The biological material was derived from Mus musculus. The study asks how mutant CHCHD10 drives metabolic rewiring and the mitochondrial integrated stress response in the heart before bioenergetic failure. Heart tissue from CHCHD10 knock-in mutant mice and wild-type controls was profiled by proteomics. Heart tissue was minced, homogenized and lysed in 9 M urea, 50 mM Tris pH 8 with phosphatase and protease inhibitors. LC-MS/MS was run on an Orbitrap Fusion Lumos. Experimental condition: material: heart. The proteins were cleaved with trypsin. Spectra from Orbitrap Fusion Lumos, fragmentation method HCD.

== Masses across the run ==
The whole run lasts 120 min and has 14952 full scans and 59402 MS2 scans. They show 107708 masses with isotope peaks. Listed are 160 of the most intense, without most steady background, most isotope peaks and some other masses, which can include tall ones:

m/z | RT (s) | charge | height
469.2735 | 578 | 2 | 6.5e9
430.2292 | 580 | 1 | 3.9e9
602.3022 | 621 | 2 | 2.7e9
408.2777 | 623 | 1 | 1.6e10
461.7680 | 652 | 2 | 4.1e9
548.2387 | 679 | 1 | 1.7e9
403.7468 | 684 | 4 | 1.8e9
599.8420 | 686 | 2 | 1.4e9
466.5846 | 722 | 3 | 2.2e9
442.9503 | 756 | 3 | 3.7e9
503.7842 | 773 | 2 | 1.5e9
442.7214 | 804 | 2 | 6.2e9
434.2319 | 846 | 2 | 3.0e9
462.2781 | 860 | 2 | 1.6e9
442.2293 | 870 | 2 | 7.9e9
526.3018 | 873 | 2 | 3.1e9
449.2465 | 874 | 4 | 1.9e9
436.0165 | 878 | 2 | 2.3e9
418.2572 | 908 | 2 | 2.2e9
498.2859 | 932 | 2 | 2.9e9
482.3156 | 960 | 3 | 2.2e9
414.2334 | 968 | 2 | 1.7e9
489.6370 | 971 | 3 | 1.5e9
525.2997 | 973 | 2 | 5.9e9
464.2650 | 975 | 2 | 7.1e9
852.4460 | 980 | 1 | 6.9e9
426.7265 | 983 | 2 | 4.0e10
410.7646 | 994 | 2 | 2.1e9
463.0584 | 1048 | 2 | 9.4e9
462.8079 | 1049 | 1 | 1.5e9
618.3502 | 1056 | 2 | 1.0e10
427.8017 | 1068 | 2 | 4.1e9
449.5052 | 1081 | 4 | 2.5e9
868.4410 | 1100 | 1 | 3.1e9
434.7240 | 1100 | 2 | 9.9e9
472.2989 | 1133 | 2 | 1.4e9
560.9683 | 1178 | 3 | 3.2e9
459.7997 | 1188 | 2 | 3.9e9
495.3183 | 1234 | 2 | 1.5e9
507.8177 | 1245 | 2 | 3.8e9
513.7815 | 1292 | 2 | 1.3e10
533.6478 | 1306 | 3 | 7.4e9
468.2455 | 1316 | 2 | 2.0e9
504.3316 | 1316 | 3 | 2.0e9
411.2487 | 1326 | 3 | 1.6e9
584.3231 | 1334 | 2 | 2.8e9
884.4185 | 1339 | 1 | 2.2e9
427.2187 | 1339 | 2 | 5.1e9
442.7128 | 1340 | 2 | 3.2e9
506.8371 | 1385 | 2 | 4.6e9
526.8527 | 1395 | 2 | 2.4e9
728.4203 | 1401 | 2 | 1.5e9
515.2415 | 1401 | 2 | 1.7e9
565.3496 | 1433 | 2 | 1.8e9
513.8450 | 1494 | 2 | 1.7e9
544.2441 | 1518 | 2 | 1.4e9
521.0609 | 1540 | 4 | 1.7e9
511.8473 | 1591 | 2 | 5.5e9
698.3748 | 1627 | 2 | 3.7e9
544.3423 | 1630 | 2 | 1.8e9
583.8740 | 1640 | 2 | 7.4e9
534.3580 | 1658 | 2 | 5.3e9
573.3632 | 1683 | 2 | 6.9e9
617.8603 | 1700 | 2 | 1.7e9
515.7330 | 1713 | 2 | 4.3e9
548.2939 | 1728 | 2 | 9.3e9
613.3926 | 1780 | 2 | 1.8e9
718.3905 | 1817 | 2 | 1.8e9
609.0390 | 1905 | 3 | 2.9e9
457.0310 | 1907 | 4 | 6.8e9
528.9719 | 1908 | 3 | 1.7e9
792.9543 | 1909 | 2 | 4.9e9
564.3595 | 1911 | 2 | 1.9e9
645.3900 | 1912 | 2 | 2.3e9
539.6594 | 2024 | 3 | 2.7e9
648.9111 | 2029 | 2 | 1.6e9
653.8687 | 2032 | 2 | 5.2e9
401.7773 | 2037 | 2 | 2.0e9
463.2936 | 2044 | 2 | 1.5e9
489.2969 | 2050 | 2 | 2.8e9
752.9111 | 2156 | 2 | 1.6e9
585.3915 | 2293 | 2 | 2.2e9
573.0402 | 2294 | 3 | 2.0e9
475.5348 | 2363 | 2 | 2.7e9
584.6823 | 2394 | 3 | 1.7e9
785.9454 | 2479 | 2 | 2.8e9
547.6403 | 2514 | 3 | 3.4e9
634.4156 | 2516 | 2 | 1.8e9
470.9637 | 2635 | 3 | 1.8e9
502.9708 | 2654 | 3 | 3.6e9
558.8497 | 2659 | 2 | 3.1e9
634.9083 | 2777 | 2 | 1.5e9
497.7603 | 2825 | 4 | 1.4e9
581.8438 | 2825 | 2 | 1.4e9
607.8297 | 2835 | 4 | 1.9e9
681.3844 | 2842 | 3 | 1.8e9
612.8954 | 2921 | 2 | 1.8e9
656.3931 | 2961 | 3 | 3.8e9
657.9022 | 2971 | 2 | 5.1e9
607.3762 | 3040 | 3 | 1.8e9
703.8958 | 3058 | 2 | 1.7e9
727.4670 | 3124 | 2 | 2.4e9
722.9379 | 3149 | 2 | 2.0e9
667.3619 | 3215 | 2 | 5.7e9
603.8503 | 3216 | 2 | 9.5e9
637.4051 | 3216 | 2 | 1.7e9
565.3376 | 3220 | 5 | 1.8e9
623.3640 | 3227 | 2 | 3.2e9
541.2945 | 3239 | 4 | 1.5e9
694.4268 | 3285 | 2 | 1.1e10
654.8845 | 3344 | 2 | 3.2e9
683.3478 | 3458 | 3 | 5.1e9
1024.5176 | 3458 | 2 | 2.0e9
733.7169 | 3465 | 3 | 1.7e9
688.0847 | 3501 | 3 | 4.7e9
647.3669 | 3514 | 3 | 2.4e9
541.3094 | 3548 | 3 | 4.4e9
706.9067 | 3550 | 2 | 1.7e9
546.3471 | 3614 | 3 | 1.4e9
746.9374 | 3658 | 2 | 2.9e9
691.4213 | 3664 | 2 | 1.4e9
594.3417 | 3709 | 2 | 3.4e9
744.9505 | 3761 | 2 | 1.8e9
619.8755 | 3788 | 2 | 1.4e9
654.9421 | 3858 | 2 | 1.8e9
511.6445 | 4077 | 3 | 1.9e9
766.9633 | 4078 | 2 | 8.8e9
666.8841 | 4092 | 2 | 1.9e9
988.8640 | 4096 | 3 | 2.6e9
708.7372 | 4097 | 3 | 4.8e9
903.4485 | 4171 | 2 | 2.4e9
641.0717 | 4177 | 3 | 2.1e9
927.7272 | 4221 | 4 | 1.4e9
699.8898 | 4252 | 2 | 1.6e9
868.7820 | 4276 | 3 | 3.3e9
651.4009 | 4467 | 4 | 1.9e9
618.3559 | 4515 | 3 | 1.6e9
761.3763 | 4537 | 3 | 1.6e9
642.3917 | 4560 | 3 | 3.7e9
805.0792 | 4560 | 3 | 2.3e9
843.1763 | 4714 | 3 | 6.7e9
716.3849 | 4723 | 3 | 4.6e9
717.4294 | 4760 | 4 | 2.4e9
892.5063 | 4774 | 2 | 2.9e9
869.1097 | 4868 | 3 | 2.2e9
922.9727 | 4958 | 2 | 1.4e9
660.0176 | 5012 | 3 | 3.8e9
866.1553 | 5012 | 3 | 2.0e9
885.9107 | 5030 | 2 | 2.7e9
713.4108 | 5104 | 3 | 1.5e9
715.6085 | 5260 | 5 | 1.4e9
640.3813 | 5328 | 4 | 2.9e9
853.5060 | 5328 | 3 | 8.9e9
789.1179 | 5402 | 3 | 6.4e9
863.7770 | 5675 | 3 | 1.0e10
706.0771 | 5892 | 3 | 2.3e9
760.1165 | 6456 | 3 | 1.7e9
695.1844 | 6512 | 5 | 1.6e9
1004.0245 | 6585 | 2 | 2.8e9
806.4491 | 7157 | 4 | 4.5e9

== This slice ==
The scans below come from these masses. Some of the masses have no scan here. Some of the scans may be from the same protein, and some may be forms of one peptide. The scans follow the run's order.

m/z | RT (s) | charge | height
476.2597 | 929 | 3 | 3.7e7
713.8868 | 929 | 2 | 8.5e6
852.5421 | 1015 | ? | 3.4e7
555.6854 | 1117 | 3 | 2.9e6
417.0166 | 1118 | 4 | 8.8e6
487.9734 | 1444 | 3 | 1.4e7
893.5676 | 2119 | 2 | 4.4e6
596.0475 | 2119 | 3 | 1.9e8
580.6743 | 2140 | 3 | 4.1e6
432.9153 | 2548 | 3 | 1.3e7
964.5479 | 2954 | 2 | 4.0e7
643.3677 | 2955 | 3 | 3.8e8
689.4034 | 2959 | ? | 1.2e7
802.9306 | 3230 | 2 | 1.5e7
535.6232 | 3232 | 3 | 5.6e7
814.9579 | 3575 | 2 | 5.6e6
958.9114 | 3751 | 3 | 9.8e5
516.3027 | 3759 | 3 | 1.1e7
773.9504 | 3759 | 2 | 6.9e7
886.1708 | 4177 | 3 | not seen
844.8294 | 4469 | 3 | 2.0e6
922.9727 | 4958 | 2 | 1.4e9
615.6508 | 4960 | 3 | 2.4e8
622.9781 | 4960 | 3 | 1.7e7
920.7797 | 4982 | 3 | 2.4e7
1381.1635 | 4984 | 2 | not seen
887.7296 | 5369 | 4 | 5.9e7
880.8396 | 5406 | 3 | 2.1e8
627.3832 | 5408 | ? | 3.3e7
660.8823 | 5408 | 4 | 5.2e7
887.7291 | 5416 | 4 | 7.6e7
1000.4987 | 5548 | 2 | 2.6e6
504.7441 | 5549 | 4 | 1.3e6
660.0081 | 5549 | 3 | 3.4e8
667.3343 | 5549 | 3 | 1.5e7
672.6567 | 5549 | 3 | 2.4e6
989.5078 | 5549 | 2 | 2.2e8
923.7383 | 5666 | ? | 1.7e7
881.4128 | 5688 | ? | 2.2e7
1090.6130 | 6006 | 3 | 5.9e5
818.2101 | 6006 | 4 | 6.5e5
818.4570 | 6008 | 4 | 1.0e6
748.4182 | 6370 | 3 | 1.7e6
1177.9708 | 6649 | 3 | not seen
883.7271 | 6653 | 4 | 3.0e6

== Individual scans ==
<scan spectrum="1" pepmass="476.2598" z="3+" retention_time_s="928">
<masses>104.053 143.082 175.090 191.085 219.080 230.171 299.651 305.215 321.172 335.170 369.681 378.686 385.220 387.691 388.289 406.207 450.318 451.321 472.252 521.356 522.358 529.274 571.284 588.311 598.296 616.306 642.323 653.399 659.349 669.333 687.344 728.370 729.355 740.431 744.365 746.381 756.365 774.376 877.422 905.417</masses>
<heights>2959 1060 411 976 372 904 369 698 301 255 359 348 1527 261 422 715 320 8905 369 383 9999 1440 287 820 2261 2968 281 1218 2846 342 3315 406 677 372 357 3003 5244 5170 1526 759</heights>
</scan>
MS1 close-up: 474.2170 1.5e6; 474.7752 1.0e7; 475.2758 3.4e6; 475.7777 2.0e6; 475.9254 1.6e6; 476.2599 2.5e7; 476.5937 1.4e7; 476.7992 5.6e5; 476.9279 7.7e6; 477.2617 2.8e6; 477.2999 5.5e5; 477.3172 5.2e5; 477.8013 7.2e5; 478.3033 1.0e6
Peptide candidates: {"RLDSGSASMAK(+304.21)": "confident, 99%"}
Peak labels: 104.053: Imm-M, 191.085: int. SM-CO, 219.080: int. SM, 299.651: b6-H2O(2+), 305.215: tag ion, 335.170: b7-H2O(2+), 378.686: b8-H2O(2+), 385.220: b3, 387.691: b8(2+), 451.321: y1, 472.252: b4, 522.358: y2, 529.274: b5, 588.311: a6, 598.296: b6-H2O, 616.306: b6, 653.399: y3, 659.349: a7, 669.333: b7-H2O, 687.344: b7, 740.431: y4, 746.381: a8, 756.365: b8-H2O, 774.376: b8, 877.422: a9, 905.417: b9

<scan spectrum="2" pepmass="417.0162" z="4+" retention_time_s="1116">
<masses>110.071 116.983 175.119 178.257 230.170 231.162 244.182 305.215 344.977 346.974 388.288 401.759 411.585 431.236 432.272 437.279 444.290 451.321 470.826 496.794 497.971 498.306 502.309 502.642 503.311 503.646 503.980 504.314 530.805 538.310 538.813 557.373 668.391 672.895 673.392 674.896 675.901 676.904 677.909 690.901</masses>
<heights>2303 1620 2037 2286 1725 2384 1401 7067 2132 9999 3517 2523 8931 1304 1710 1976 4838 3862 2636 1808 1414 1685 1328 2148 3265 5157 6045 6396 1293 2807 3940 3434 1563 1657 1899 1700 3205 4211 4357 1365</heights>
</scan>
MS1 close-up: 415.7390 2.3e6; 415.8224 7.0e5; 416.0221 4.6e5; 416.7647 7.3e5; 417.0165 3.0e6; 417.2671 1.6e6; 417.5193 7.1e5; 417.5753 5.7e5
Peptide candidates: {"(+304.21)-RIVEAANRK(+304.21)": "fairly confident, 90%"}
Peak labels: 231.162: b1(2+), 305.215: tag ion, 401.759: b4(2+), 432.272: y5(2+), 437.279: b5(2+), 451.321: y1, 496.794: y6(2+), 557.373: b2-NH3

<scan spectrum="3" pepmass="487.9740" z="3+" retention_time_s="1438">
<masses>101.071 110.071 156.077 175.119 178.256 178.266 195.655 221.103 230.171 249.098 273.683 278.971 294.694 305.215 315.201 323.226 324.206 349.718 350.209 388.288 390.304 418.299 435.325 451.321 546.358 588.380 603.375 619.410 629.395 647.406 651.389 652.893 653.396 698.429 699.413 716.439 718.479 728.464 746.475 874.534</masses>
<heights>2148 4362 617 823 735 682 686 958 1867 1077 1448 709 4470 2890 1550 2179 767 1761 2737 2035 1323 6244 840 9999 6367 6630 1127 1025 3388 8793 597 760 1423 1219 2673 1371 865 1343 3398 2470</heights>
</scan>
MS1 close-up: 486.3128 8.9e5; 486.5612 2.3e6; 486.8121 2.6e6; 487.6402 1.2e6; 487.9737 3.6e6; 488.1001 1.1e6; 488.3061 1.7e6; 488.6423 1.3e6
Peptide candidates: {"(+304.21)-IQTVQHK(+304.21)": "confident, 99%"}
Peak labels: 101.071: Imm-Q, 110.071: Imm-H, 294.694: y2(2+), 305.215: tag ion, 350.209: y3-NH3(2+), 390.304: a1, 418.299: b1, 451.321: y1, 546.358: b2, 588.380: y2, 619.410: a3, 629.395: b3-H2O, 647.406: b3, 698.429: y3-H2O, 699.413: y3-NH3, 716.439: y3, 718.479: a4, 728.464: b4-H2O, 746.475: b4, 874.534: b5

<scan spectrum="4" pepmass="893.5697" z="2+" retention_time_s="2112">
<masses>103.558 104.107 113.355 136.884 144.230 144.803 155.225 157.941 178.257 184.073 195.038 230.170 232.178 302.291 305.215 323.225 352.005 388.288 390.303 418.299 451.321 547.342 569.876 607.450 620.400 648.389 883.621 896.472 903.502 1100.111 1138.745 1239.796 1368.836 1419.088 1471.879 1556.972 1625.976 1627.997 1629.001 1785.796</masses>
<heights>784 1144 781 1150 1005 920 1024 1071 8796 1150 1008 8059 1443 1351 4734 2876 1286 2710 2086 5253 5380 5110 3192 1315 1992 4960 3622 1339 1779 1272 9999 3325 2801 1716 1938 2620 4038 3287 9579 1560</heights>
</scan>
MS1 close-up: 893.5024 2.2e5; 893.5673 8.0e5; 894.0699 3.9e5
Peptide candidates: {"(+304.21)-LETPSAK(+304.21)K(+304.21)": "confident, 98%"}
Peak labels: 305.215: tag ion, 390.303: a1, 418.299: b1, 451.321: y1, 547.342: b2, 569.876: y5(2+), 620.400: y6(2+), 648.389: b3, 883.621: y2, 1138.745: y5, 1239.796: y6, 1368.836: y7

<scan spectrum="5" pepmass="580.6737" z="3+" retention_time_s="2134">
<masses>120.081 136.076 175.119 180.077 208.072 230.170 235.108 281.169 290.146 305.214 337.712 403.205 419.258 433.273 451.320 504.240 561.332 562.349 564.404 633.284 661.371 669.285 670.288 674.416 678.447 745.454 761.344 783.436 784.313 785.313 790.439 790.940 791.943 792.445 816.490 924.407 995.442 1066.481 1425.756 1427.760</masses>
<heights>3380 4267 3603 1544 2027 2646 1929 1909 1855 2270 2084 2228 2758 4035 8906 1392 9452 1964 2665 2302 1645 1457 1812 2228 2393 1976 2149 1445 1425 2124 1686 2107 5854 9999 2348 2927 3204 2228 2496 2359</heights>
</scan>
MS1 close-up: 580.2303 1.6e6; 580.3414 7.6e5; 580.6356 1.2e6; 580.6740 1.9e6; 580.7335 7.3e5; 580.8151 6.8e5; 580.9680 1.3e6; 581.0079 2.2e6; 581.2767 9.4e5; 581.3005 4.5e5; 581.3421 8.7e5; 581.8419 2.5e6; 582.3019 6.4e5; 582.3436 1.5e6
Peptide candidates: {"(+304.21)-NPIK(+304.21)FEGGNR": "fairly confident, 90%"}
Peak labels: 120.081: Imm-F, 175.119: y1, 305.214: tag ion, 403.205: y4, 419.258: b1

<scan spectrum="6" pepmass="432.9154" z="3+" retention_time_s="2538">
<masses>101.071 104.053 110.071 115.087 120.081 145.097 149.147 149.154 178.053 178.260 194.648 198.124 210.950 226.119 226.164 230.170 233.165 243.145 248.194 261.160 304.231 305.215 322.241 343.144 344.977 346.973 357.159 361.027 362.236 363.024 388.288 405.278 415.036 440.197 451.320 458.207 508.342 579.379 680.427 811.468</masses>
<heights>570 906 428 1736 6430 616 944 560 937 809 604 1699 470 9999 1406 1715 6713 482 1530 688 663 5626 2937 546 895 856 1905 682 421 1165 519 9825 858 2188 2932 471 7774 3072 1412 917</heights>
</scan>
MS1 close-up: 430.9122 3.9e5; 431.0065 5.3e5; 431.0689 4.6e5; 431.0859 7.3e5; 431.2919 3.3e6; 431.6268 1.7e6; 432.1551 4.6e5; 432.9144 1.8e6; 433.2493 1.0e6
Peptide candidates: {"FIPQMTAGK(+304.21)": "confident, 99%"}
Peak labels: 101.071: Imm-Q, 104.053: Imm-M, 120.081: Imm-F, 226.164: y1(2+), 233.165: a2, 261.160: b2, 305.215: tag ion, 357.159: int. PQM, 451.320: y1, 458.207: int. PQMT, 508.342: y2, 579.379: y3, 680.427: y4, 811.468: y5

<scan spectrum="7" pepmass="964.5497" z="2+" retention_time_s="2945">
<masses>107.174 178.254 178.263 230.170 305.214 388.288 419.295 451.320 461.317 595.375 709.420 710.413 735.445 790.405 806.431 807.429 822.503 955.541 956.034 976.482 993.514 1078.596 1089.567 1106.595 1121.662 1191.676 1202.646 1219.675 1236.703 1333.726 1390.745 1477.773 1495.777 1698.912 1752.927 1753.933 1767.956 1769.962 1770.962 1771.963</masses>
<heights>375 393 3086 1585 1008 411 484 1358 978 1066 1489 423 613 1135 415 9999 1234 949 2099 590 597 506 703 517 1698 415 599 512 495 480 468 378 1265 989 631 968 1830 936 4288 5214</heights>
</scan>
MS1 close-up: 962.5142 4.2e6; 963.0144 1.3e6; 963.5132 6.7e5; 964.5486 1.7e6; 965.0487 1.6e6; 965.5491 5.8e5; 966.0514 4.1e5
Peptide candidates: {"(+304.21)-RSGSDWILNGSK(+304.21)": "confident, 99%"}
Peak labels: 305.214: tag ion, 451.320: y1, 461.317: b1, 595.375: y3, 709.420: y4, 790.405: b5-NH3, 807.429: b5, 822.503: y5, 955.541: p-H2O(2+), 956.034: p-NH3(2+), 976.482: b6-NH3, 993.514: b6, 1078.596: a7, 1089.567: b7-NH3, 1106.595: b7, 1121.662: y7, 1191.676: a8, 1202.646: b8-NH3, 1219.675: b8, 1236.703: y8, 1333.726: b9, 1390.745: b10, 1477.773: b11

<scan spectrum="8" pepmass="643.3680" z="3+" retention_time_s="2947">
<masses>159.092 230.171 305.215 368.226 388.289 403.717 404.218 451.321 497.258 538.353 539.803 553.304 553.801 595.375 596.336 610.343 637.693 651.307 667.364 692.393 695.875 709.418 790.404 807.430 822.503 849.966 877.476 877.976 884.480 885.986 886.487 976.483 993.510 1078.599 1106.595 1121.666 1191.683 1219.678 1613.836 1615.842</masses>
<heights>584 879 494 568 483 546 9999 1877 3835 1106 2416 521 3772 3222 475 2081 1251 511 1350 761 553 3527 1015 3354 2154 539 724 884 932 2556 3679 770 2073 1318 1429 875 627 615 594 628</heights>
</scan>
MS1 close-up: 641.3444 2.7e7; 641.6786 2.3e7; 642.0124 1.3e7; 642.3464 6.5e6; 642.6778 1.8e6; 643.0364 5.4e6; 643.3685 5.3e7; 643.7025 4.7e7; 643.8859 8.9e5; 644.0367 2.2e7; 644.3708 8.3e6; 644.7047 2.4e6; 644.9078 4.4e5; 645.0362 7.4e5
Same neutral mass as scan 7, at another charge and at about the same time. Shared peaks include that scan's b6, b7, b8, y1, y3, y4, y5 and y7.
Peptide candidates: {"(+304.21)-RSGSDWILNGSK(+304.21)": "confident, 99%"}
Peak labels: 159.092: Imm-W, 305.215: tag ion, 404.218: b5(2+), 451.321: y1, 497.258: b6(2+), 538.353: y2, 553.801: b7(2+), 595.375: y3, 610.343: b8(2+), 637.693: p-NH3(3+), 667.364: b9(2+), 695.875: b10(2+), 709.418: y4, 790.404: b5-NH3, 807.430: b5, 822.503: y5, 976.483: b6-NH3, 993.510: b6, 1078.599: a7, 1106.595: b7, 1121.666: y7, 1191.683: a8, 1219.678: b8

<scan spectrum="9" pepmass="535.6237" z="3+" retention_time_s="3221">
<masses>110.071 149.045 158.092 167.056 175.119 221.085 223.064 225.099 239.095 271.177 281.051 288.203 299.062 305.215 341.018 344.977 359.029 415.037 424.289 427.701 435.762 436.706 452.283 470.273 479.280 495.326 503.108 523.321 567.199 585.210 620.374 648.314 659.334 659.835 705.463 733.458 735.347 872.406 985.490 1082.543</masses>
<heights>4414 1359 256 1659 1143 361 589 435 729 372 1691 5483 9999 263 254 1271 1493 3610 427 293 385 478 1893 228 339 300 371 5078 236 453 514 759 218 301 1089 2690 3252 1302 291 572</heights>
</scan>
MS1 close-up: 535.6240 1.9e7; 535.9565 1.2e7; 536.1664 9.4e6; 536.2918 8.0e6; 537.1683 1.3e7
Peptide candidates: {"(+304.21)-FAPLHSMNDLR": "confident, 99%"}
Peak labels: 110.071: Imm-H, 158.092: y1-NH3, 175.119: y1, 225.099: int. HS, 271.177: y2-NH3, 288.203: y2, 305.215: tag ion, 424.289: a1, 427.701: y7-H2O(2+), 435.762: b5(2+), 436.706: y7(2+), 452.283: b1, 470.273: b6-H2O(2+), 479.280: b6(2+), 495.326: a2, 523.321: b2, 620.374: b3, 648.314: y5, 659.334: b9(2+), 659.835: b9(2+) 13C, 705.463: a4, 733.458: b4, 735.347: y6, 872.406: y7, 985.490: y8, 1082.543: y9

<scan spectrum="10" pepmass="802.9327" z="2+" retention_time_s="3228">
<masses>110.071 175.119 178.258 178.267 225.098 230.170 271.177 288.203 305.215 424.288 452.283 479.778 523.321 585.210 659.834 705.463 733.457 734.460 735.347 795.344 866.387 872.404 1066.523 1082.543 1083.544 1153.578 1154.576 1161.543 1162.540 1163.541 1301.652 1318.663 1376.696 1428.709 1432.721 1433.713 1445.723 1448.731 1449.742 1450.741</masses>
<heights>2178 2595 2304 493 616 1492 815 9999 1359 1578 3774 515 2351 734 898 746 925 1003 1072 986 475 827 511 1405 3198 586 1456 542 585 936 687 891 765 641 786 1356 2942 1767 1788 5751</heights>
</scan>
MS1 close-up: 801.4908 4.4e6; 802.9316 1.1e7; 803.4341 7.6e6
The same neutral mass as scan 9, at another charge and at about the same time. Recurring here: that scan's b1, b2, b4, y1, y2, y6, y7 and y9.
Peptide candidates: {"(+304.21)-FAPLHSMNDLR": "confident, 99%"}
Peak labels: 110.071: Imm-H, 175.119: y1, 225.098: int. HS, 271.177: y2-NH3, 288.203: y2, 305.215: tag ion, 424.288: a1, 452.283: b1, 523.321: b2, 705.463: a4, 733.457: b4, 735.347: y6, 872.404: y7, 1082.543: y9, 1153.578: y10

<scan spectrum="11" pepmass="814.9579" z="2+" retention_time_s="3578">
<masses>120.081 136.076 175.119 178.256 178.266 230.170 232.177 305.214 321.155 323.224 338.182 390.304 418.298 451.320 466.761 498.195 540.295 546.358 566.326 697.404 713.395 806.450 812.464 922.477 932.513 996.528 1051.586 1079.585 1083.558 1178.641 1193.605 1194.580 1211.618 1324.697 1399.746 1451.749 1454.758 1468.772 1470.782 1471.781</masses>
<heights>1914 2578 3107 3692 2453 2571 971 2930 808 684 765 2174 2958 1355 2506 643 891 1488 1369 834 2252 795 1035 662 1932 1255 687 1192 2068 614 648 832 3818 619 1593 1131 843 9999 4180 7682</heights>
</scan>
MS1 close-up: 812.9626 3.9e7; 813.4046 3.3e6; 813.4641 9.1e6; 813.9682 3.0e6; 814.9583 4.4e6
Peptide candidates: {"(+304.21)-LQSGNQFVLYR": "confident, 99%"}
Peak labels: 120.081: Imm-F, 136.076: Imm-Y, 175.119: y1, 305.214: tag ion, 321.155: y2-NH3, 338.182: y2, 390.304: a1, 418.298: b1, 546.358: b2, 697.404: y5, 806.450: p-NH3(2+), 922.477: y7-NH3, 932.513: b6, 996.528: y8, 1051.586: a7, 1079.585: b7, 1083.558: y9, 1178.641: b8, 1193.605: y10-H2O, 1194.580: y10-NH3, 1211.618: y10

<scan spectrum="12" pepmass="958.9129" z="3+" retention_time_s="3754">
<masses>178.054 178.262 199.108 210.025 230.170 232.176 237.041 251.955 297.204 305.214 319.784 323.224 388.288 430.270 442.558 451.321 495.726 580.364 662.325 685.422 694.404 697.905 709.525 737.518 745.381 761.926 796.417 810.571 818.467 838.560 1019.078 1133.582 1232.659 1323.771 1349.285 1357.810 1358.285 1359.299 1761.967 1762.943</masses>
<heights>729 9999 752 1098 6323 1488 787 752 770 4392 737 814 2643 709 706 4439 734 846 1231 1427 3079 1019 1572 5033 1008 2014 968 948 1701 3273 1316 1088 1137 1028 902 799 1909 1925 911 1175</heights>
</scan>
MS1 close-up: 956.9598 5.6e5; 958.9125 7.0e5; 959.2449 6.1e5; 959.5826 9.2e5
Peptide candidates: {"(+304.21)-K(+304.21)TPPTMEEILK(+304.21)NEK(+304.21)": "fairly confident, 90%"}
Peak labels: 305.214: tag ion, 451.321: y1, 580.364: y2, 694.404: y3, 709.525: a1, 737.518: b1, 761.926: b8(2+), 810.571: a2, 818.467: b9(2+), 838.560: b2, 1019.078: y12(2+)

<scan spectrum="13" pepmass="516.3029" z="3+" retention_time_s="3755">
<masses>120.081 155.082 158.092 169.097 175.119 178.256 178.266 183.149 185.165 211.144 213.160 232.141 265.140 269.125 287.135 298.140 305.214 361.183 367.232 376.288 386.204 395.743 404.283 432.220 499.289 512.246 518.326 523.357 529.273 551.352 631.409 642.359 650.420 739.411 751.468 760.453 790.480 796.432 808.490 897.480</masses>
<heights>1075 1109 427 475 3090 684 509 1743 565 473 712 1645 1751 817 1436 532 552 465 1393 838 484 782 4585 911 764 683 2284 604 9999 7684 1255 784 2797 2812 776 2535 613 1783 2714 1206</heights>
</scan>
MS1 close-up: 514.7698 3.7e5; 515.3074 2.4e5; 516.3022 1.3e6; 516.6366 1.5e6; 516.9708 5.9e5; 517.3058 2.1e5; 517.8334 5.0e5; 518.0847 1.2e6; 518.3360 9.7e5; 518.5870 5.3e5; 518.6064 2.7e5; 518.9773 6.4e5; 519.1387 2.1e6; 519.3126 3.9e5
Peptide candidates: {"(+304.21)-VFVTGPLPAEGR": "confident, 99%"}
Peak labels: 120.081: Imm-F, 155.082: int. GP, 158.092: y1-NH3, 169.097: int. PA, 175.119: y1, 183.149: int. PL-CO, 211.144: int. PL, 232.141: y2, 265.140: y5(2+), 298.140: int. PAE, 305.214: tag ion, 361.183: y3, 376.288: a1, 404.283: b1, 432.220: y4, 512.246: y5-NH3, 523.357: a2, 529.273: y5, 551.352: b2, 642.359: y6, 650.420: b3, 739.411: y7, 751.468: b4, 790.480: b5-H2O, 796.432: y8, 808.490: b5, 897.480: y9

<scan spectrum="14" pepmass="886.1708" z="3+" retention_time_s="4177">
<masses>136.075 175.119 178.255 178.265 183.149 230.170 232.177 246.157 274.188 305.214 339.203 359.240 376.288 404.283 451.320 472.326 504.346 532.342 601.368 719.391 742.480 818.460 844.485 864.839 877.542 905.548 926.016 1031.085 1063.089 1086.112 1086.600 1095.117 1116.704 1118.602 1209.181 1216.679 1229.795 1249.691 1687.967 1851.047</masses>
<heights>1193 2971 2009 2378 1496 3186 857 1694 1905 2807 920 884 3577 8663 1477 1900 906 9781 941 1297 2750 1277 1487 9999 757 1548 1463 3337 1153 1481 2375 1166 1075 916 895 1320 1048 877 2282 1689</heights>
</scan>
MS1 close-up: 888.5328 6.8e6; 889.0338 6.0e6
Peptide candidates: {"(+304.21)-VQPIYGGTNEIM(+15.99)K(+304.21)ELIAR": "confident, 99%"}
Peak labels: 136.075: Imm-Y, 175.119: y1, 246.157: y2, 305.214: tag ion, 339.203: int. QPI, 359.240: y3, 376.288: a1, 404.283: b1, 472.326: y4, 504.346: a2, 532.342: b2, 601.368: y5, 742.480: b4, 864.839: p-CH4SO(3+), 905.548: b5, 1031.085: y16-CH4SO(2+), 1063.089: y16(2+), 1116.704: y7-CH4SO, 1118.602: y17-NH3(2+), 1229.795: y8-CH4SO, 1687.967: y13-CH4SO

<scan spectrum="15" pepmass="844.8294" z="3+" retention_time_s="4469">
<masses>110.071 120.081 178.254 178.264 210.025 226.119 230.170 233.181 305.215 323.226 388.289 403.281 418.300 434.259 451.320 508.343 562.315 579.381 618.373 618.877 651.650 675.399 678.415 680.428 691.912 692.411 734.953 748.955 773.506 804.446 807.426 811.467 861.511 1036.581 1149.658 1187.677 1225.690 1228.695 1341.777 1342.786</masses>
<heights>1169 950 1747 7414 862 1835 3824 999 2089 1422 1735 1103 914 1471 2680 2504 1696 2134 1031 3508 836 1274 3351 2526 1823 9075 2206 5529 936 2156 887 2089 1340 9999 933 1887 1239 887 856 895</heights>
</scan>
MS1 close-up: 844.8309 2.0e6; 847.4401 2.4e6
Relative to scan 6, this peptide measures about 1235.74 Da heavier. The peaks in common include that scan's y1, y2, y3, y4 and y5.
Peptide candidates: {"(+304.21)-EQIEK(+304.21)FIPQMTAGK(+304.21)": "confident, 99%"}
Peak labels: 120.081: Imm-F, 226.119: int. PQ, 305.215: tag ion, 434.259: b1, 451.320: y1, 508.343: y2, 562.315: b2, 579.381: y3, 618.877: b5(2+), 675.399: b3, 680.428: y4, 692.411: b6(2+), 748.955: b7(2+), 804.446: b4, 811.467: y5, 861.511: b9(2+), 1036.581: y7, 1149.658: y8

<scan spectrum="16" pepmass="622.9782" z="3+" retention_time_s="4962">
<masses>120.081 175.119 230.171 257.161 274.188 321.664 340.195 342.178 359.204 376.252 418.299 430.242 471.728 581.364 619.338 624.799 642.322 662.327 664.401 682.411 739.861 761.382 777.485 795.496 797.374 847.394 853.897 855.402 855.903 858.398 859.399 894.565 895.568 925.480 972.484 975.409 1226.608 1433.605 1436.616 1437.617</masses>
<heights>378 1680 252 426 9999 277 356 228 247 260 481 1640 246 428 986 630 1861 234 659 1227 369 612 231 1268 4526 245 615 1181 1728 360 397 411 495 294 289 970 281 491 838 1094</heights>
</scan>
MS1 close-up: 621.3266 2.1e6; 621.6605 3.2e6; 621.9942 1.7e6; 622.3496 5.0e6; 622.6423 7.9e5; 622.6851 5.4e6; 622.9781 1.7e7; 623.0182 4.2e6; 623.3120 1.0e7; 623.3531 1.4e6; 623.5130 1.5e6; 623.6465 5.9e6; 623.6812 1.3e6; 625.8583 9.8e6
Peptide candidates: {"(+304.21)-AQDTAELFFEDVR with a sodium ion in place of a proton (+21.982 Da); the site is not settled": "tentative, 40%", "something unlisted": "tentative, 60%"}
Peak labels: 120.081: Imm-F, 175.119: y1, 257.161: y2-NH3, 274.188: y2, 376.252: b1, 619.338: b3, 624.799: y10(2+), 925.480: y7

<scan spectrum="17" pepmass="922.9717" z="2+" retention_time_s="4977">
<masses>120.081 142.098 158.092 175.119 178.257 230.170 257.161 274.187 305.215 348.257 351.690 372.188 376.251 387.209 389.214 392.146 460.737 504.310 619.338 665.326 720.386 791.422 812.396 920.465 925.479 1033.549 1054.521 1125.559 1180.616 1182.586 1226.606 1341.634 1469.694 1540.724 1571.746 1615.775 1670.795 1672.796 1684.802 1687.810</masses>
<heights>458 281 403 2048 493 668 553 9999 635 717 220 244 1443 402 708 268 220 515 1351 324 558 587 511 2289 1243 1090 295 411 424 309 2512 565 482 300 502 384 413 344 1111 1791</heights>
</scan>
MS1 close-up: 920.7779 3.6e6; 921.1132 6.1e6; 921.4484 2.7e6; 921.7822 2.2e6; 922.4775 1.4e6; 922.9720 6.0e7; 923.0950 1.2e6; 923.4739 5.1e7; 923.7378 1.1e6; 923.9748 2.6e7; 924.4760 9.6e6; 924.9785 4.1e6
Peptide candidates: {"(+304.21)-AQDTAELFFEDVR": "confident, 99%"}
Peak labels: 120.081: Imm-F, 158.092: y1-NH3, 175.119: y1, 257.161: y2-NH3, 274.187: y2, 305.215: tag ion, 348.257: a1, 372.188: y3-NH3, 376.251: b1, 389.214: y3, 392.146: int. FED, 504.310: b2, 619.338: b3, 665.326: y5, 720.386: b4, 791.422: b5, 812.396: y6, 920.465: b6, 925.479: y7, 1033.549: b7, 1054.521: y8, 1125.559: y9, 1180.616: b8, 1226.606: y10, 1341.634: y11, 1469.694: y12, 1571.746: b11

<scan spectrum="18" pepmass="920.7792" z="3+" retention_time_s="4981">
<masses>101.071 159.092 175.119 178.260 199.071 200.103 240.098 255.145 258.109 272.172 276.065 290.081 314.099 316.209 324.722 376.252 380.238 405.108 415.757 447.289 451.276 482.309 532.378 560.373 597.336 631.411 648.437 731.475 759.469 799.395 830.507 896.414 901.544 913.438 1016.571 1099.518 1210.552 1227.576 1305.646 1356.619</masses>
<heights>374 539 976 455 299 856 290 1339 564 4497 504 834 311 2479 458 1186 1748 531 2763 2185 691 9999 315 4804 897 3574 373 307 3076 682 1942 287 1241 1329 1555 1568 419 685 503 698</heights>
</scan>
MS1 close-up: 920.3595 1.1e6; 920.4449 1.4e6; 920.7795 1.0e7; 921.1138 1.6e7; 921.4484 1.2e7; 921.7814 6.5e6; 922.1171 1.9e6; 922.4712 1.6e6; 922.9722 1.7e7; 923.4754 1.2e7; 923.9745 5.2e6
Peptide candidates: {"(+304.21)-AALAQAADC(+57.02)EVEQWNSDDPIPR": "confident, 99%"}
Peak labels: 101.071: Imm-Q, 159.092: Imm-W, 175.119: y1, 200.103: int. AQ, 240.098: int. EQ-H2O, 255.145: y2-NH3, 258.109: int. EQ, 272.172: y2, 276.065: int. DC(+57.02), 290.081: int. C(+57.02)E, 376.252: b1, 405.108: int. DC(+57.02)E, 447.289: b2, 482.309: y4, 532.378: a3, 560.373: b3, 597.336: y5, 631.411: b4, 731.475: a5, 759.469: b5, 799.395: y7, 830.507: b6, 896.414: y8-NH3, 901.544: b7, 913.438: y8, 1016.571: b8, 1099.518: y9, 1210.552: y10-NH3, 1227.576: y10, 1305.646: b10, 1356.619: y11

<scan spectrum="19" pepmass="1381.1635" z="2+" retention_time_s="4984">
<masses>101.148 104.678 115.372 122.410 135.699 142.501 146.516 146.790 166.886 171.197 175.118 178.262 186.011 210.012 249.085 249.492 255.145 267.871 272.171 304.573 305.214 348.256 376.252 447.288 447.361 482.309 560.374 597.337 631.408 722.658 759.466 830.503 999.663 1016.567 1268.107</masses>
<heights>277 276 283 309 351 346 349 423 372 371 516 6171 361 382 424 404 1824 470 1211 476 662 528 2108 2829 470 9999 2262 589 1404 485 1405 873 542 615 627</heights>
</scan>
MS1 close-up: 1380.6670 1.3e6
Peptide candidates: {"(+304.21)-AALAQAADC(+57.02)EVEQWNSDDPIPR picked at isotope +1": "leaning, 70%", "(+304.21)-AALAQAADC(+57.02)EVEQWN(+0.98)SDDPIPR": "doubtful, 20%", "(+304.21)-AALAQAADC(+57.02)EVEQ(+0.98)WNSDDPIPR": "doubtful, 10%"}
The 1 Da shift has two readings: isotope or deamidation.
Peak labels, taking the likeliest candidate: 175.118: y1, 255.145: y2-NH3, 272.171: y2, 305.214: tag ion, 348.256: a1, 376.252: b1, 447.288: b2, 482.309: y4, 560.374: b3, 597.337: y5, 631.408: b4, 759.466: b5, 830.503: b6, 1016.567: b8

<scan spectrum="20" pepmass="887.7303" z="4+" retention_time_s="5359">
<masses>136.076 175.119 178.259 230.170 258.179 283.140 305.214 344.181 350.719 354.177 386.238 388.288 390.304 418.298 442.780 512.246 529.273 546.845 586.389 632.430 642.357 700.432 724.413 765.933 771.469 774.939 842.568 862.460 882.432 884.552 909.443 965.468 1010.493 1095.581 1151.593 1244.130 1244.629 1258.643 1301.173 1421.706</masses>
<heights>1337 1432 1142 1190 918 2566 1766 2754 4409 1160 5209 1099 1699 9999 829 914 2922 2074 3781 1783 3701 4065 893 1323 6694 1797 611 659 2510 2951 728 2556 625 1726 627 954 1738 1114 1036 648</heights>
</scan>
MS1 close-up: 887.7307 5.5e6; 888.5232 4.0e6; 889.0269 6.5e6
Peptide candidates: {"(+304.21)-LPANALLGEENK(+304.21)GFYYLM(+15.99)QELPQER": "fairly confident, 90%"}
Peak labels: 136.076: Imm-Y, 175.119: y1, 283.140: int. PAN, 305.214: tag ion, 354.177: int. PANA, 390.304: a1, 418.298: b1, 512.246: y4-NH3, 529.273: y4, 586.389: b3, 642.357: y5, 700.432: b4, 771.469: b5, 882.432: y7-NH3, 884.552: b6, 1095.581: y9-CH4SO, 1258.643: y10-CH4SO, 1421.706: y11-CH4SO

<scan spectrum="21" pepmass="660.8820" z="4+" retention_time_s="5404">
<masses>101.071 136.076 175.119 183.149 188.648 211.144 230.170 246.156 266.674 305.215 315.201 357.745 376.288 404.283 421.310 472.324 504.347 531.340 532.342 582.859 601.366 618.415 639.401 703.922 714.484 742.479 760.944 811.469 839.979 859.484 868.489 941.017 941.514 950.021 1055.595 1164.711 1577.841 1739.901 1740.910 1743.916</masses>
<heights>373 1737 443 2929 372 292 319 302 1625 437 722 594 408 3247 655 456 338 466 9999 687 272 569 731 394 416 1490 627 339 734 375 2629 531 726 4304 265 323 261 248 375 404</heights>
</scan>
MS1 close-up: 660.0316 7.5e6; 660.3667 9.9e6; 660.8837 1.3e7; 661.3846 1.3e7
Relative to scan 14, this peptide measures about 15.99 Da lighter. Shared peaks include that scan's b1, b2, b4, y1, y2, y4 and y5.
Peptide candidates: {"(+304.21)-VQPIYGGTNEIMK(+304.21)ELIAR": "confident, 99%"}
Peak labels: 101.071: Imm-Q, 136.076: Imm-Y, 175.119: y1, 183.149: int. PI-CO, 211.144: int. PI, 246.156: y2, 305.215: tag ion, 376.288: a1, 404.283: b1, 472.324: y4, 504.347: a2, 532.342: b2, 582.859: y7(2+), 601.366: y5, 639.401: y8(2+), 703.922: y9(2+), 714.484: a4, 742.479: b4, 760.944: y10(2+), 811.469: y11(2+), 839.979: y12(2+), 859.484: y13-H2O(2+), 868.489: y13(2+), 941.017: y14-H2O(2+), 941.514: y14-NH3(2+), 950.021: y14(2+), 1164.711: y7

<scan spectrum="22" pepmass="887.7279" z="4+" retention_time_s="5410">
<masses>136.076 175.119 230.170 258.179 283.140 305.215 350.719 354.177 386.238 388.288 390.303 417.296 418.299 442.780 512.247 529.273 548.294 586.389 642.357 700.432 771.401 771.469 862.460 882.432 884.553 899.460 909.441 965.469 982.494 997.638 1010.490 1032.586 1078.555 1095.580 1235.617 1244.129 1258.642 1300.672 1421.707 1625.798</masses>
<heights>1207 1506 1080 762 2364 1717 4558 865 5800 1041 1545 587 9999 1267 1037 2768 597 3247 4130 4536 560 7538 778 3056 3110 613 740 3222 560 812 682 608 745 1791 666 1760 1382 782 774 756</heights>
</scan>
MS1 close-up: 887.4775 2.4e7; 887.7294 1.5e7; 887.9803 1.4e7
The same precursor as scan 20. Recurring here: that scan's b1, b3, b4, b5, b6, y1, y4 and y5.
Peptide candidates: {"(+304.21)-LPANALLGEENK(+304.21)GFYYLM(+15.99)QELPQER": "fairly confident, 90%"}
Peak labels: 136.076: Imm-Y, 175.119: y1, 283.140: int. PAN, 305.215: tag ion, 354.177: int. PANA, 390.303: a1, 418.299: b1, 512.247: y4-NH3, 529.273: y4, 586.389: b3, 642.357: y5, 700.432: b4, 771.401: y6, 771.469: b5, 882.432: y7-NH3, 884.553: b6, 899.460: y7, 982.494: y8-CH4SO, 997.638: b7, 1095.580: y9-CH4SO, 1258.642: y10-CH4SO, 1421.707: y11-CH4SO, 1625.798: y13-CH4SO

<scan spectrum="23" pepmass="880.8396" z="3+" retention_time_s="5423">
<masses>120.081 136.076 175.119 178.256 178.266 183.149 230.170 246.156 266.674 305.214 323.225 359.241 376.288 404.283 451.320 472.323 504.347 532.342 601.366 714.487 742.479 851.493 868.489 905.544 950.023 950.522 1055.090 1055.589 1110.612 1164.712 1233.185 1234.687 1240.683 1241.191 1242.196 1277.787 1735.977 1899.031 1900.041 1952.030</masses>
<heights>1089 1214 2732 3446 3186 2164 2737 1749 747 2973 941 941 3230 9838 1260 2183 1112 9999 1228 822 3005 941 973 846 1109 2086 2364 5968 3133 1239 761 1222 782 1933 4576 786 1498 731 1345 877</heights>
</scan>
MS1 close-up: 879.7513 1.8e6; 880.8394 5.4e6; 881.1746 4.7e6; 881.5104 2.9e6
Same neutral mass as scan 21, in a different charge state and at about the same time. Recurring here: scan 21's b4, y1, y2, y4, y5, y7, y13(2+) and y14(2+).
Peptide candidates: {"(+304.21)-VQPIYGGTNEIMK(+304.21)ELIAR": "confident, 99%"}
Peak labels: 136.076: Imm-Y, 175.119: y1, 246.156: y2, 305.214: tag ion, 359.241: y3, 376.288: a1, 404.283: b1, 472.323: y4, 504.347: a2, 532.342: b2, 601.366: y5, 714.487: a4, 742.479: b4, 868.489: y13(2+), 905.544: b5, 950.023: y14(2+), 950.522: y14(2+) 13C, 1055.090: y16(2+), 1110.612: y17-NH3(2+), 1164.712: y7, 1234.687: b9, 1277.787: y8, 1735.977: y13, 1899.031: y14, 1900.041: y14 13C

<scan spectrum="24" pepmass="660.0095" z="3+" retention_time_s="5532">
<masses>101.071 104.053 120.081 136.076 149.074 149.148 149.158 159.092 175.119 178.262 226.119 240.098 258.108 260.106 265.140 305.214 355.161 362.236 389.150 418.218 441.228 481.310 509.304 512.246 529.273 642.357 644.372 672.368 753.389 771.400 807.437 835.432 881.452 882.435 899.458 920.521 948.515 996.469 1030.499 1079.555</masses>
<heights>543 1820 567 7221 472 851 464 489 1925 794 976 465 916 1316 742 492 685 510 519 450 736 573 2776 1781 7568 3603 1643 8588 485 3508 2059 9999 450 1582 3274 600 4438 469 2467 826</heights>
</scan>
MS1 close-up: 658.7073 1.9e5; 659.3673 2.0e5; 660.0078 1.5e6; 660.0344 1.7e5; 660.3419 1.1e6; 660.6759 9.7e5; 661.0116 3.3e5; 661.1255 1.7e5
Compared with scan 22, this peptide measures about 1569.88 Da lighter. Shared peaks include that scan's y1, y4, y5, y6 and y7.
Peptide candidates: {"(+304.21)-GFYYLMQELPQER": "confident, 99%"}
Peak labels: 101.071: Imm-Q, 104.053: Imm-M, 120.081: Imm-F, 136.076: Imm-Y, 175.119: y1, 226.119: int. PQ, 240.098: int. QE-H2O, 258.108: int. QE, 260.106: int. MQ, 265.140: y4(2+), 305.214: tag ion, 355.161: int. PQE, 362.236: b1, 389.150: int. MQE, 441.228: y7-H2O(2+), 481.310: a2, 509.304: b2, 512.246: y4-NH3, 529.273: y4, 642.357: y5, 644.372: a3, 672.368: b3, 753.389: y6-H2O, 771.400: y6, 807.437: a4, 835.432: b4, 881.452: y7-H2O, 882.435: y7-NH3, 899.458: y7, 920.521: a5, 948.515: b5, 1030.499: y8, 1079.555: b6

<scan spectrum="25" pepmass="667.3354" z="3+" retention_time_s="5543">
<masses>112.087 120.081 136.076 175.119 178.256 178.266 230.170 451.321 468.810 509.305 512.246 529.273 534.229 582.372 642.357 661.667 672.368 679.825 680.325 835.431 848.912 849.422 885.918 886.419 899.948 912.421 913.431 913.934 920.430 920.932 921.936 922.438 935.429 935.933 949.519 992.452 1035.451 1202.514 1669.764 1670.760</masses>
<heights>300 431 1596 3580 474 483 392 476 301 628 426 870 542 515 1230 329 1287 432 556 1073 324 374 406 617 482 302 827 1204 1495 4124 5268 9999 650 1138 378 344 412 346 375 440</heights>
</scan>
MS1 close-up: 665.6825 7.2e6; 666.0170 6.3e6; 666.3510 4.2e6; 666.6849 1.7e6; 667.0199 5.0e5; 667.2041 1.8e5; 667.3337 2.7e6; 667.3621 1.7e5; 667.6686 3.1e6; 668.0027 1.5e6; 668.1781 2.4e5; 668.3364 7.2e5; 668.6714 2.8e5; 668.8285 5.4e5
Compared with scan 24, this peptide measures about 21.98 Da heavier. Recurring here: that scan's b2, b3, b4, y1, y4 and y5.
Peptide candidates: {"(+304.21)-GFYYLMQELPQER, carrying a sodium ion in place of a proton (+21.982 Da) at an undetermined site": "fairly confident, 90%"}
Peak labels: 112.087: Imm-R-NH3, 120.081: Imm-F, 136.076: Imm-Y, 175.119: y1, 509.305: b2, 512.246: y4-NH3, 529.273: y4, 642.357: y5, 672.368: b3, 835.431: b4, 1035.451: y8-NH3

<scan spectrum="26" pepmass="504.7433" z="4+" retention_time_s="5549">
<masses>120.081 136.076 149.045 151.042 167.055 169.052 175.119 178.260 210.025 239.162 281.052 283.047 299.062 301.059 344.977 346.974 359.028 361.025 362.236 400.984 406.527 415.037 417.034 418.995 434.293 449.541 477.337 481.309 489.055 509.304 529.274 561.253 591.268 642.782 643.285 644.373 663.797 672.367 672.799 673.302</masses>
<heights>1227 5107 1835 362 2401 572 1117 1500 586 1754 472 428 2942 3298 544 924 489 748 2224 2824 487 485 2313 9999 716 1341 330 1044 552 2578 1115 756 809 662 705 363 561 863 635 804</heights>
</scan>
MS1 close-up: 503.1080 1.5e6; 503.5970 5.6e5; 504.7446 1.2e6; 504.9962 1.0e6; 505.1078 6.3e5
Compared with scan 24, the neutral mass is about 37.94 Da heavier. Recurring here: that scan's b1, b2, b3, y1 and y4.
Peptide candidates: {"(+304.21)-GFYYLMQELPQER, carrying a calcium ion in place of two protons (+37.947 Da) at an undetermined site": "fairly confident, 90%"}
Peak labels: 120.081: Imm-F, 136.076: Imm-Y, 175.119: y1, 362.236: b1, 481.309: a2, 509.304: b2, 529.274: y4, 591.268: y9(2+), 644.373: a3, 663.797: y10-H2O(2+), 672.367: b3, 672.799: y10(2+), 673.302: y10(2+) 13C

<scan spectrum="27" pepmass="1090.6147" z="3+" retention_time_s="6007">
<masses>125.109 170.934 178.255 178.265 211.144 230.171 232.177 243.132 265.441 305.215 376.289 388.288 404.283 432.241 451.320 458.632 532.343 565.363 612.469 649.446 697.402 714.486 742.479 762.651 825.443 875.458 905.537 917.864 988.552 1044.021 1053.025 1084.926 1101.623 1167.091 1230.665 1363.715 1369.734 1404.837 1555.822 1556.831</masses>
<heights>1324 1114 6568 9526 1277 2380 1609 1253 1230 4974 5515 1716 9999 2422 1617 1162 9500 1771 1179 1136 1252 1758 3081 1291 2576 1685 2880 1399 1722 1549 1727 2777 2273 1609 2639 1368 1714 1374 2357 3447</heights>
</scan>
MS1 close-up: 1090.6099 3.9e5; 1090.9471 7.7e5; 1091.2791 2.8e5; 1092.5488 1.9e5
Compared with scan 21, the neutral mass is about 629.32 Da heavier. Recurring here: scan 21's b1, b2 and b4. Shifted by that mass: that scan's y4 to 1101.623 (y10 here), y5 to 1230.665 (y11 here).
Peptide candidates: {"(+304.21)-VQPIYGGTNEIMK(+304.21)ELIARQIVSDS": "fairly confident, 90%"}
Peak labels: 211.144: int. PI, 243.132: int. EI, 305.215: tag ion, 376.289: a1, 404.283: b1, 532.343: b2, 714.486: a4, 742.479: b4, 875.458: y8, 905.537: b5, 988.552: y9, 1084.926: p-NH3(3+), 1101.623: y10, 1230.665: y11, 1363.715: b10, 1369.734: y22(2+)

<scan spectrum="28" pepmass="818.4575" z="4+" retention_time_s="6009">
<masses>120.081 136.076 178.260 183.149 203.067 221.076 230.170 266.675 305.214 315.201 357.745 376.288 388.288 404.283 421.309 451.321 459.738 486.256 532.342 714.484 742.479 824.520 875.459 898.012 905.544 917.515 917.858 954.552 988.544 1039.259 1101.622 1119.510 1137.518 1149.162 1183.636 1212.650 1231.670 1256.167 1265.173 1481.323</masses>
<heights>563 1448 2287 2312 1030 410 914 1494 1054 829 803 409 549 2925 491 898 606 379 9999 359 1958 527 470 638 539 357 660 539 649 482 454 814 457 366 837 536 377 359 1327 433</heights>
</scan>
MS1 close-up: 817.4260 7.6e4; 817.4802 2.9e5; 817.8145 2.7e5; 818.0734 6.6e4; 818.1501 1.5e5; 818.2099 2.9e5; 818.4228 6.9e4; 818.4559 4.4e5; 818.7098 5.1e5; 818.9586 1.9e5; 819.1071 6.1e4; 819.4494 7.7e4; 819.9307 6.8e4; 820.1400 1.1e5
Peptide candidates: {"(+304.21)-VQPIYGGTNEIMK(+304.21)ELIARQIVSDS picked at isotope +1": "tentative, 55%", "(+304.21)-VQPIYGGTN(+0.98)EIMK(+304.21)ELIARQIVSDS": "doubtful, 30%"}
The 1 Da shift has two readings: isotope or deamidation.
Peak labels, taking the likeliest candidate: 136.076: Imm-Y, 203.067: y2-H2O, 221.076: y2, 305.214: tag ion, 376.288: a1, 404.283: b1, 486.256: y9-NH3(2+), 532.342: b2, 714.484: a4, 742.479: b4, 875.459: y8, 905.544: b5, 917.515: b19(3+), 988.544: y9, 1101.622: y10, 1212.650: y11-H2O, 1256.167: y20-NH3(2+)

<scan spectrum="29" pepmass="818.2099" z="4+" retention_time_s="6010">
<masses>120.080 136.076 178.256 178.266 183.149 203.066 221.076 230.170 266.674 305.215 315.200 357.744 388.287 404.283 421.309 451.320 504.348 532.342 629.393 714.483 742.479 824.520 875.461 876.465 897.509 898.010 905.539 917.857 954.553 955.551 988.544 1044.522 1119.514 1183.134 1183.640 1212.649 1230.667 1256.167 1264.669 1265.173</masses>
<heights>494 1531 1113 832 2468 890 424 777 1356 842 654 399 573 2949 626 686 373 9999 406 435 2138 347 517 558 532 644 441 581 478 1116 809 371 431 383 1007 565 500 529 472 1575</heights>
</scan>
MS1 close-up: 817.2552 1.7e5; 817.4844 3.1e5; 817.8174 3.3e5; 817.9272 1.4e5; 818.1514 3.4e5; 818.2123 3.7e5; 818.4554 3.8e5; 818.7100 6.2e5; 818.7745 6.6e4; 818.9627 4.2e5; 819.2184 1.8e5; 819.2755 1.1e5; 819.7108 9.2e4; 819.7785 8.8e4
Same neutral mass as scan 27, in a different charge state and at about the same time. Shared peaks include scan 27's b1, b2, b4, b5, y8, y9 and y11.
Peptide candidates: {"(+304.21)-VQPIYGGTNEIMK(+304.21)ELIARQIVSDS": "fairly confident, 90%"}
Peak labels: 136.076: Imm-Y, 203.066: y2-H2O, 221.076: y2, 305.215: tag ion, 404.283: b1, 504.348: a2, 532.342: b2, 629.393: b3, 714.483: a4, 742.479: b4, 875.461: y8, 876.465: y8 13C, 897.509: y13(2+), 898.010: y13(2+) 13C, 905.539: b5, 988.544: y9, 1183.134: y19(2+), 1183.640: y19(2+) 13C, 1212.649: y11-H2O, 1230.667: y11, 1256.167: y20-NH3(2+), 1264.669: y20(2+)

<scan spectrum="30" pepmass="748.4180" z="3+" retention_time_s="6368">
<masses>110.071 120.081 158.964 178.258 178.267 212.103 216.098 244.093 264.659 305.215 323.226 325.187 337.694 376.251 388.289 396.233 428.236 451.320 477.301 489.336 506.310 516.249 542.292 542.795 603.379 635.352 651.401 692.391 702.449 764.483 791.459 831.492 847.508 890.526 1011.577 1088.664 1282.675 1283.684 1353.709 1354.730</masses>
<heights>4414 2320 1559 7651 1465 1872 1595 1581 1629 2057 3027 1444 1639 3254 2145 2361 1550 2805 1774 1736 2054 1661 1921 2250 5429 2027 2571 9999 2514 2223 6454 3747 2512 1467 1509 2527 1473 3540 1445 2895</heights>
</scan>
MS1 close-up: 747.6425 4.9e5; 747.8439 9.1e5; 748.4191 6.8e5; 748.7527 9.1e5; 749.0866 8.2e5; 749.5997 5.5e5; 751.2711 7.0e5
Peptide candidates: {"(+304.21)-ATSQVVAGTNYVIEFIAR": "confident, 99%"}
Peak labels: 120.081: Imm-F, 305.215: tag ion, 376.251: b1, 477.301: b2, 506.310: y4, 635.352: y5, 692.391: b4, 791.459: b5, 847.508: y7, 890.526: b6, 1282.675: y11, 1353.709: y12

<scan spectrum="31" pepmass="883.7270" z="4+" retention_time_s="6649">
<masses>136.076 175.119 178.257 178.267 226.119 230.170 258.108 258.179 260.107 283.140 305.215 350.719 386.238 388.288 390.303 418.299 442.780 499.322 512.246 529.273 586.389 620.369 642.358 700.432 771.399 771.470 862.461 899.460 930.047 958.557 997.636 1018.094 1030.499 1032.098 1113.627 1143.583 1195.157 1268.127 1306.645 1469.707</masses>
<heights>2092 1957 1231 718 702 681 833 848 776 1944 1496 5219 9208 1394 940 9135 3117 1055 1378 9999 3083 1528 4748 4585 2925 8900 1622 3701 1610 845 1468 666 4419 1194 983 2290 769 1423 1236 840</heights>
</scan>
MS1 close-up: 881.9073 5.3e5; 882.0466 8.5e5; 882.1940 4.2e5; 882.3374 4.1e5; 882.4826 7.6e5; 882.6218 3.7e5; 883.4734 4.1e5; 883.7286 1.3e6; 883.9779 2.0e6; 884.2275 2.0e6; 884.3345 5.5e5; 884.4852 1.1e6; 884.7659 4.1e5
Against scan 22, this peptide measures about 16.00 Da lighter. Recurring here: that scan's b4, b5, b7, y1, y4, y5, y6 and y7.
Peptide candidates: {"(+304.21)-LPANALLGEENK(+304.21)GFYYLMQELPQER": "confident, 99%"}
Peak labels: 136.076: Imm-Y, 175.119: y1, 226.119: int. PQ, 258.108: int. QE, 260.107: int. MQ, 283.140: int. PAN, 305.215: tag ion, 390.303: a1, 418.299: b1, 512.246: y4-NH3, 529.273: y4, 586.389: b3, 642.358: y5, 700.432: b4, 771.399: y6, 771.470: b5, 899.460: y7, 930.047: b12(2+), 958.557: b13(2+), 997.636: b7, 1030.499: y8, 1032.098: b14(2+), 1113.627: b15(2+), 1143.583: y9, 1195.157: b16(2+), 1268.127: y18(2+), 1306.645: y10, 1469.707: y11

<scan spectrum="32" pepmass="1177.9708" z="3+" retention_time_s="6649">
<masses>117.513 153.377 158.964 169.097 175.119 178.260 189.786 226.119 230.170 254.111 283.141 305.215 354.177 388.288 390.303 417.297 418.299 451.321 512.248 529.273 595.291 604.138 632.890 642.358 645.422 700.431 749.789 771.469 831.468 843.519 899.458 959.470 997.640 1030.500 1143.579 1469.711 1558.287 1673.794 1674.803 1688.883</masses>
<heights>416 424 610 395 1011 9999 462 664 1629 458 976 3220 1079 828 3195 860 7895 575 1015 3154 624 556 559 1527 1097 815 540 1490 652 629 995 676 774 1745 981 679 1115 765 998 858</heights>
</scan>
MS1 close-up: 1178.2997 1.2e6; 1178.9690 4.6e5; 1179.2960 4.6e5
The same neutral mass as scan 31, in a different charge state and at about the same time. Shared peaks include scan 31's b7, y1, y4, y5, y7, y8, y9 and y11.
Peptide candidates: {"(+304.21)-LPANALLGEENK(+304.21)GFYYLMQELPQER": "confident, 99%"}
Peak labels: 169.097: int. PA, 175.119: y1, 226.119: int. PQ, 283.141: int. PAN, 305.215: tag ion, 354.177: int. PANA, 390.303: a1, 418.299: b1, 512.248: y4-NH3, 529.273: y4, 642.358: y5, 700.431: b4, 771.469: b5, 899.458: y7, 997.640: b7, 1030.500: y8, 1143.579: y9, 1469.711: y11, 1673.794: y13, 1674.803: y13 13C

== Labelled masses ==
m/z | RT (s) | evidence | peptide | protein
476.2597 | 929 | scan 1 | RLDSGSASMAK(+304.21) | Acadl
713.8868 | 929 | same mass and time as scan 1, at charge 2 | RLDSGSASMAK(+304.21) | Acadl
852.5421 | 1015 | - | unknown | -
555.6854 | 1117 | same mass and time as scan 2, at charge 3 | (+304.21)-RIVEAANRK(+304.21) | Ndufaf2
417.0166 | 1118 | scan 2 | (+304.21)-RIVEAANRK(+304.21) | Ndufaf2
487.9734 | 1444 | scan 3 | (+304.21)-IQTVQHK(+304.21) | Acadl
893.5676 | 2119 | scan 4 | (+304.21)-LETPSAK(+304.21)K(+304.21) | Acadl
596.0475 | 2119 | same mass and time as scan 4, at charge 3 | (+304.21)-LETPSAK(+304.21)K(+304.21) | Acadl
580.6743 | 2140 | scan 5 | (+304.21)-NPIK(+304.21)FEGGNR | Pdia4
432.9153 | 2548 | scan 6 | FIPQMTAGK(+304.21) | Acadl
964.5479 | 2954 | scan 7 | (+304.21)-RSGSDWILNGSK(+304.21) | Acadl
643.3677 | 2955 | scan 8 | (+304.21)-RSGSDWILNGSK(+304.21) | Acadl
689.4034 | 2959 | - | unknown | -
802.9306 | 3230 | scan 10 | (+304.21)-FAPLHSMNDLR | Coq3
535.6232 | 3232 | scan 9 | (+304.21)-FAPLHSMNDLR | Coq3
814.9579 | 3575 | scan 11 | (+304.21)-LQSGNQFVLYR | Kng2
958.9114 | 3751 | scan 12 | (+304.21)-K(+304.21)TPPTMEEILK(+304.21)NEK(+304.21) | Ndufaf2
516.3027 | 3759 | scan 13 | (+304.21)-VFVTGPLPAEGR | Grhpr
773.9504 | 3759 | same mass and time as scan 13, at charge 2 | (+304.21)-VFVTGPLPAEGR | Grhpr
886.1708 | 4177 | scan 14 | (+304.21)-VQPIYGGTNEIM(+15.99)K(+304.21)ELIAR | Acadl
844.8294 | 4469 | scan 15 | (+304.21)-EQIEK(+304.21)FIPQMTAGK(+304.21) | Acadl
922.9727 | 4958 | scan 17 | (+304.21)-AQDTAELFFEDVR | Acadl
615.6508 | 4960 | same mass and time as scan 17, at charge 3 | (+304.21)-AQDTAELFFEDVR | Acadl
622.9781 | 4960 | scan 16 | (+304.21)-AQDTAELFFEDVR, carrying a sodium ion in place of a proton (+21.982 Da) at an undetermined site (only a guess) | Acadl, if the peptide is right
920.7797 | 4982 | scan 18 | (+304.21)-AALAQAADC(+57.02)EVEQWNSDDPIPR | Grhpr
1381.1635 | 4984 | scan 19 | (+304.21)-AALAQAADC(+57.02)EVEQWNSDDPIPR picked at isotope +1 (uncertain) | Grhpr
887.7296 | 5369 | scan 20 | (+304.21)-LPANALLGEENK(+304.21)GFYYLM(+15.99)QELPQER | Acadl
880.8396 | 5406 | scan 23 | (+304.21)-VQPIYGGTNEIMK(+304.21)ELIAR | Acadl
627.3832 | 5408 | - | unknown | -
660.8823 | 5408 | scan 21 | (+304.21)-VQPIYGGTNEIMK(+304.21)ELIAR | Acadl
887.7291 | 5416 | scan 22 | (+304.21)-LPANALLGEENK(+304.21)GFYYLM(+15.99)QELPQER | Acadl
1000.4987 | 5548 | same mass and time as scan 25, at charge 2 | (+304.21)-GFYYLMQELPQER with a sodium ion in place of a proton (+21.982 Da) (unlocalised) | Acadl
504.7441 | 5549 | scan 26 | (+304.21)-GFYYLMQELPQER with a calcium ion in place of two protons (+37.947 Da) (unlocalised) | Acadl
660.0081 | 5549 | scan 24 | (+304.21)-GFYYLMQELPQER | Acadl
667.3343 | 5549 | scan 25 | (+304.21)-GFYYLMQELPQER, carrying a sodium ion in place of a proton (+21.982 Da) at an undetermined site | Acadl
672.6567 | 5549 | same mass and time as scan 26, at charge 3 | (+304.21)-GFYYLMQELPQER + a calcium ion in place of two protons (+37.947 Da) (site open) | Acadl
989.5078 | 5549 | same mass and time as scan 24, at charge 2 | (+304.21)-GFYYLMQELPQER | Acadl
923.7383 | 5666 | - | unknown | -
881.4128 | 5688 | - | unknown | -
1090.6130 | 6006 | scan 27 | (+304.21)-VQPIYGGTNEIMK(+304.21)ELIARQIVSDS | Acadl
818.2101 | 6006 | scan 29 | (+304.21)-VQPIYGGTNEIMK(+304.21)ELIARQIVSDS | Acadl
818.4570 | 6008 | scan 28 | (+304.21)-VQPIYGGTNEIMK(+304.21)ELIARQIVSDS picked at isotope +1 (uncertain) | Acadl
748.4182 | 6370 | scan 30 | (+304.21)-ATSQVVAGTNYVIEFIAR | Kng2
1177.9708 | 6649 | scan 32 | (+304.21)-LPANALLGEENK(+304.21)GFYYLMQELPQER | Acadl
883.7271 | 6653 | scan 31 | (+304.21)-LPANALLGEENK(+304.21)GFYYLMQELPQER | Acadl

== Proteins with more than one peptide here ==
- Scans 1, 3, 4, 6, 7, 8, 14, 15, 17, 20, 21, 22, 23, 24, 25, 26, 27, 28, 29, 31 and 32: 11 peptides of Long-chain specific acyl-CoA dehydrogenase, mitochondrial (Acadl, P51174). These scans cover residues 36-43, 152-165, 190-201, 255-292, 327-333, 359-369 and 407-430 of its 430 residues. Scan 16 may belong here too.
- Scans 2 and 12: 2 peptides of NADH dehydrogenase [ubiquinone] 1 alpha subcomplex assembly factor 2 (Ndufaf2, Q59J78). These scans cover residues 50-58 and 80-93 of its 168 residues.
- Scans 11 and 30: 2 peptides of HMW kininogen-II (Kng2, Q6S9I3). These scans cover residues 48-58 and 306-323 of its 644 residues.
- Scans 13, 18 and 19: 2 peptides of Glyoxylate reductase/hydroxypyruvate reductase (Grhpr, Q91Z53). These scans cover residues 9-42 of its 328 residues.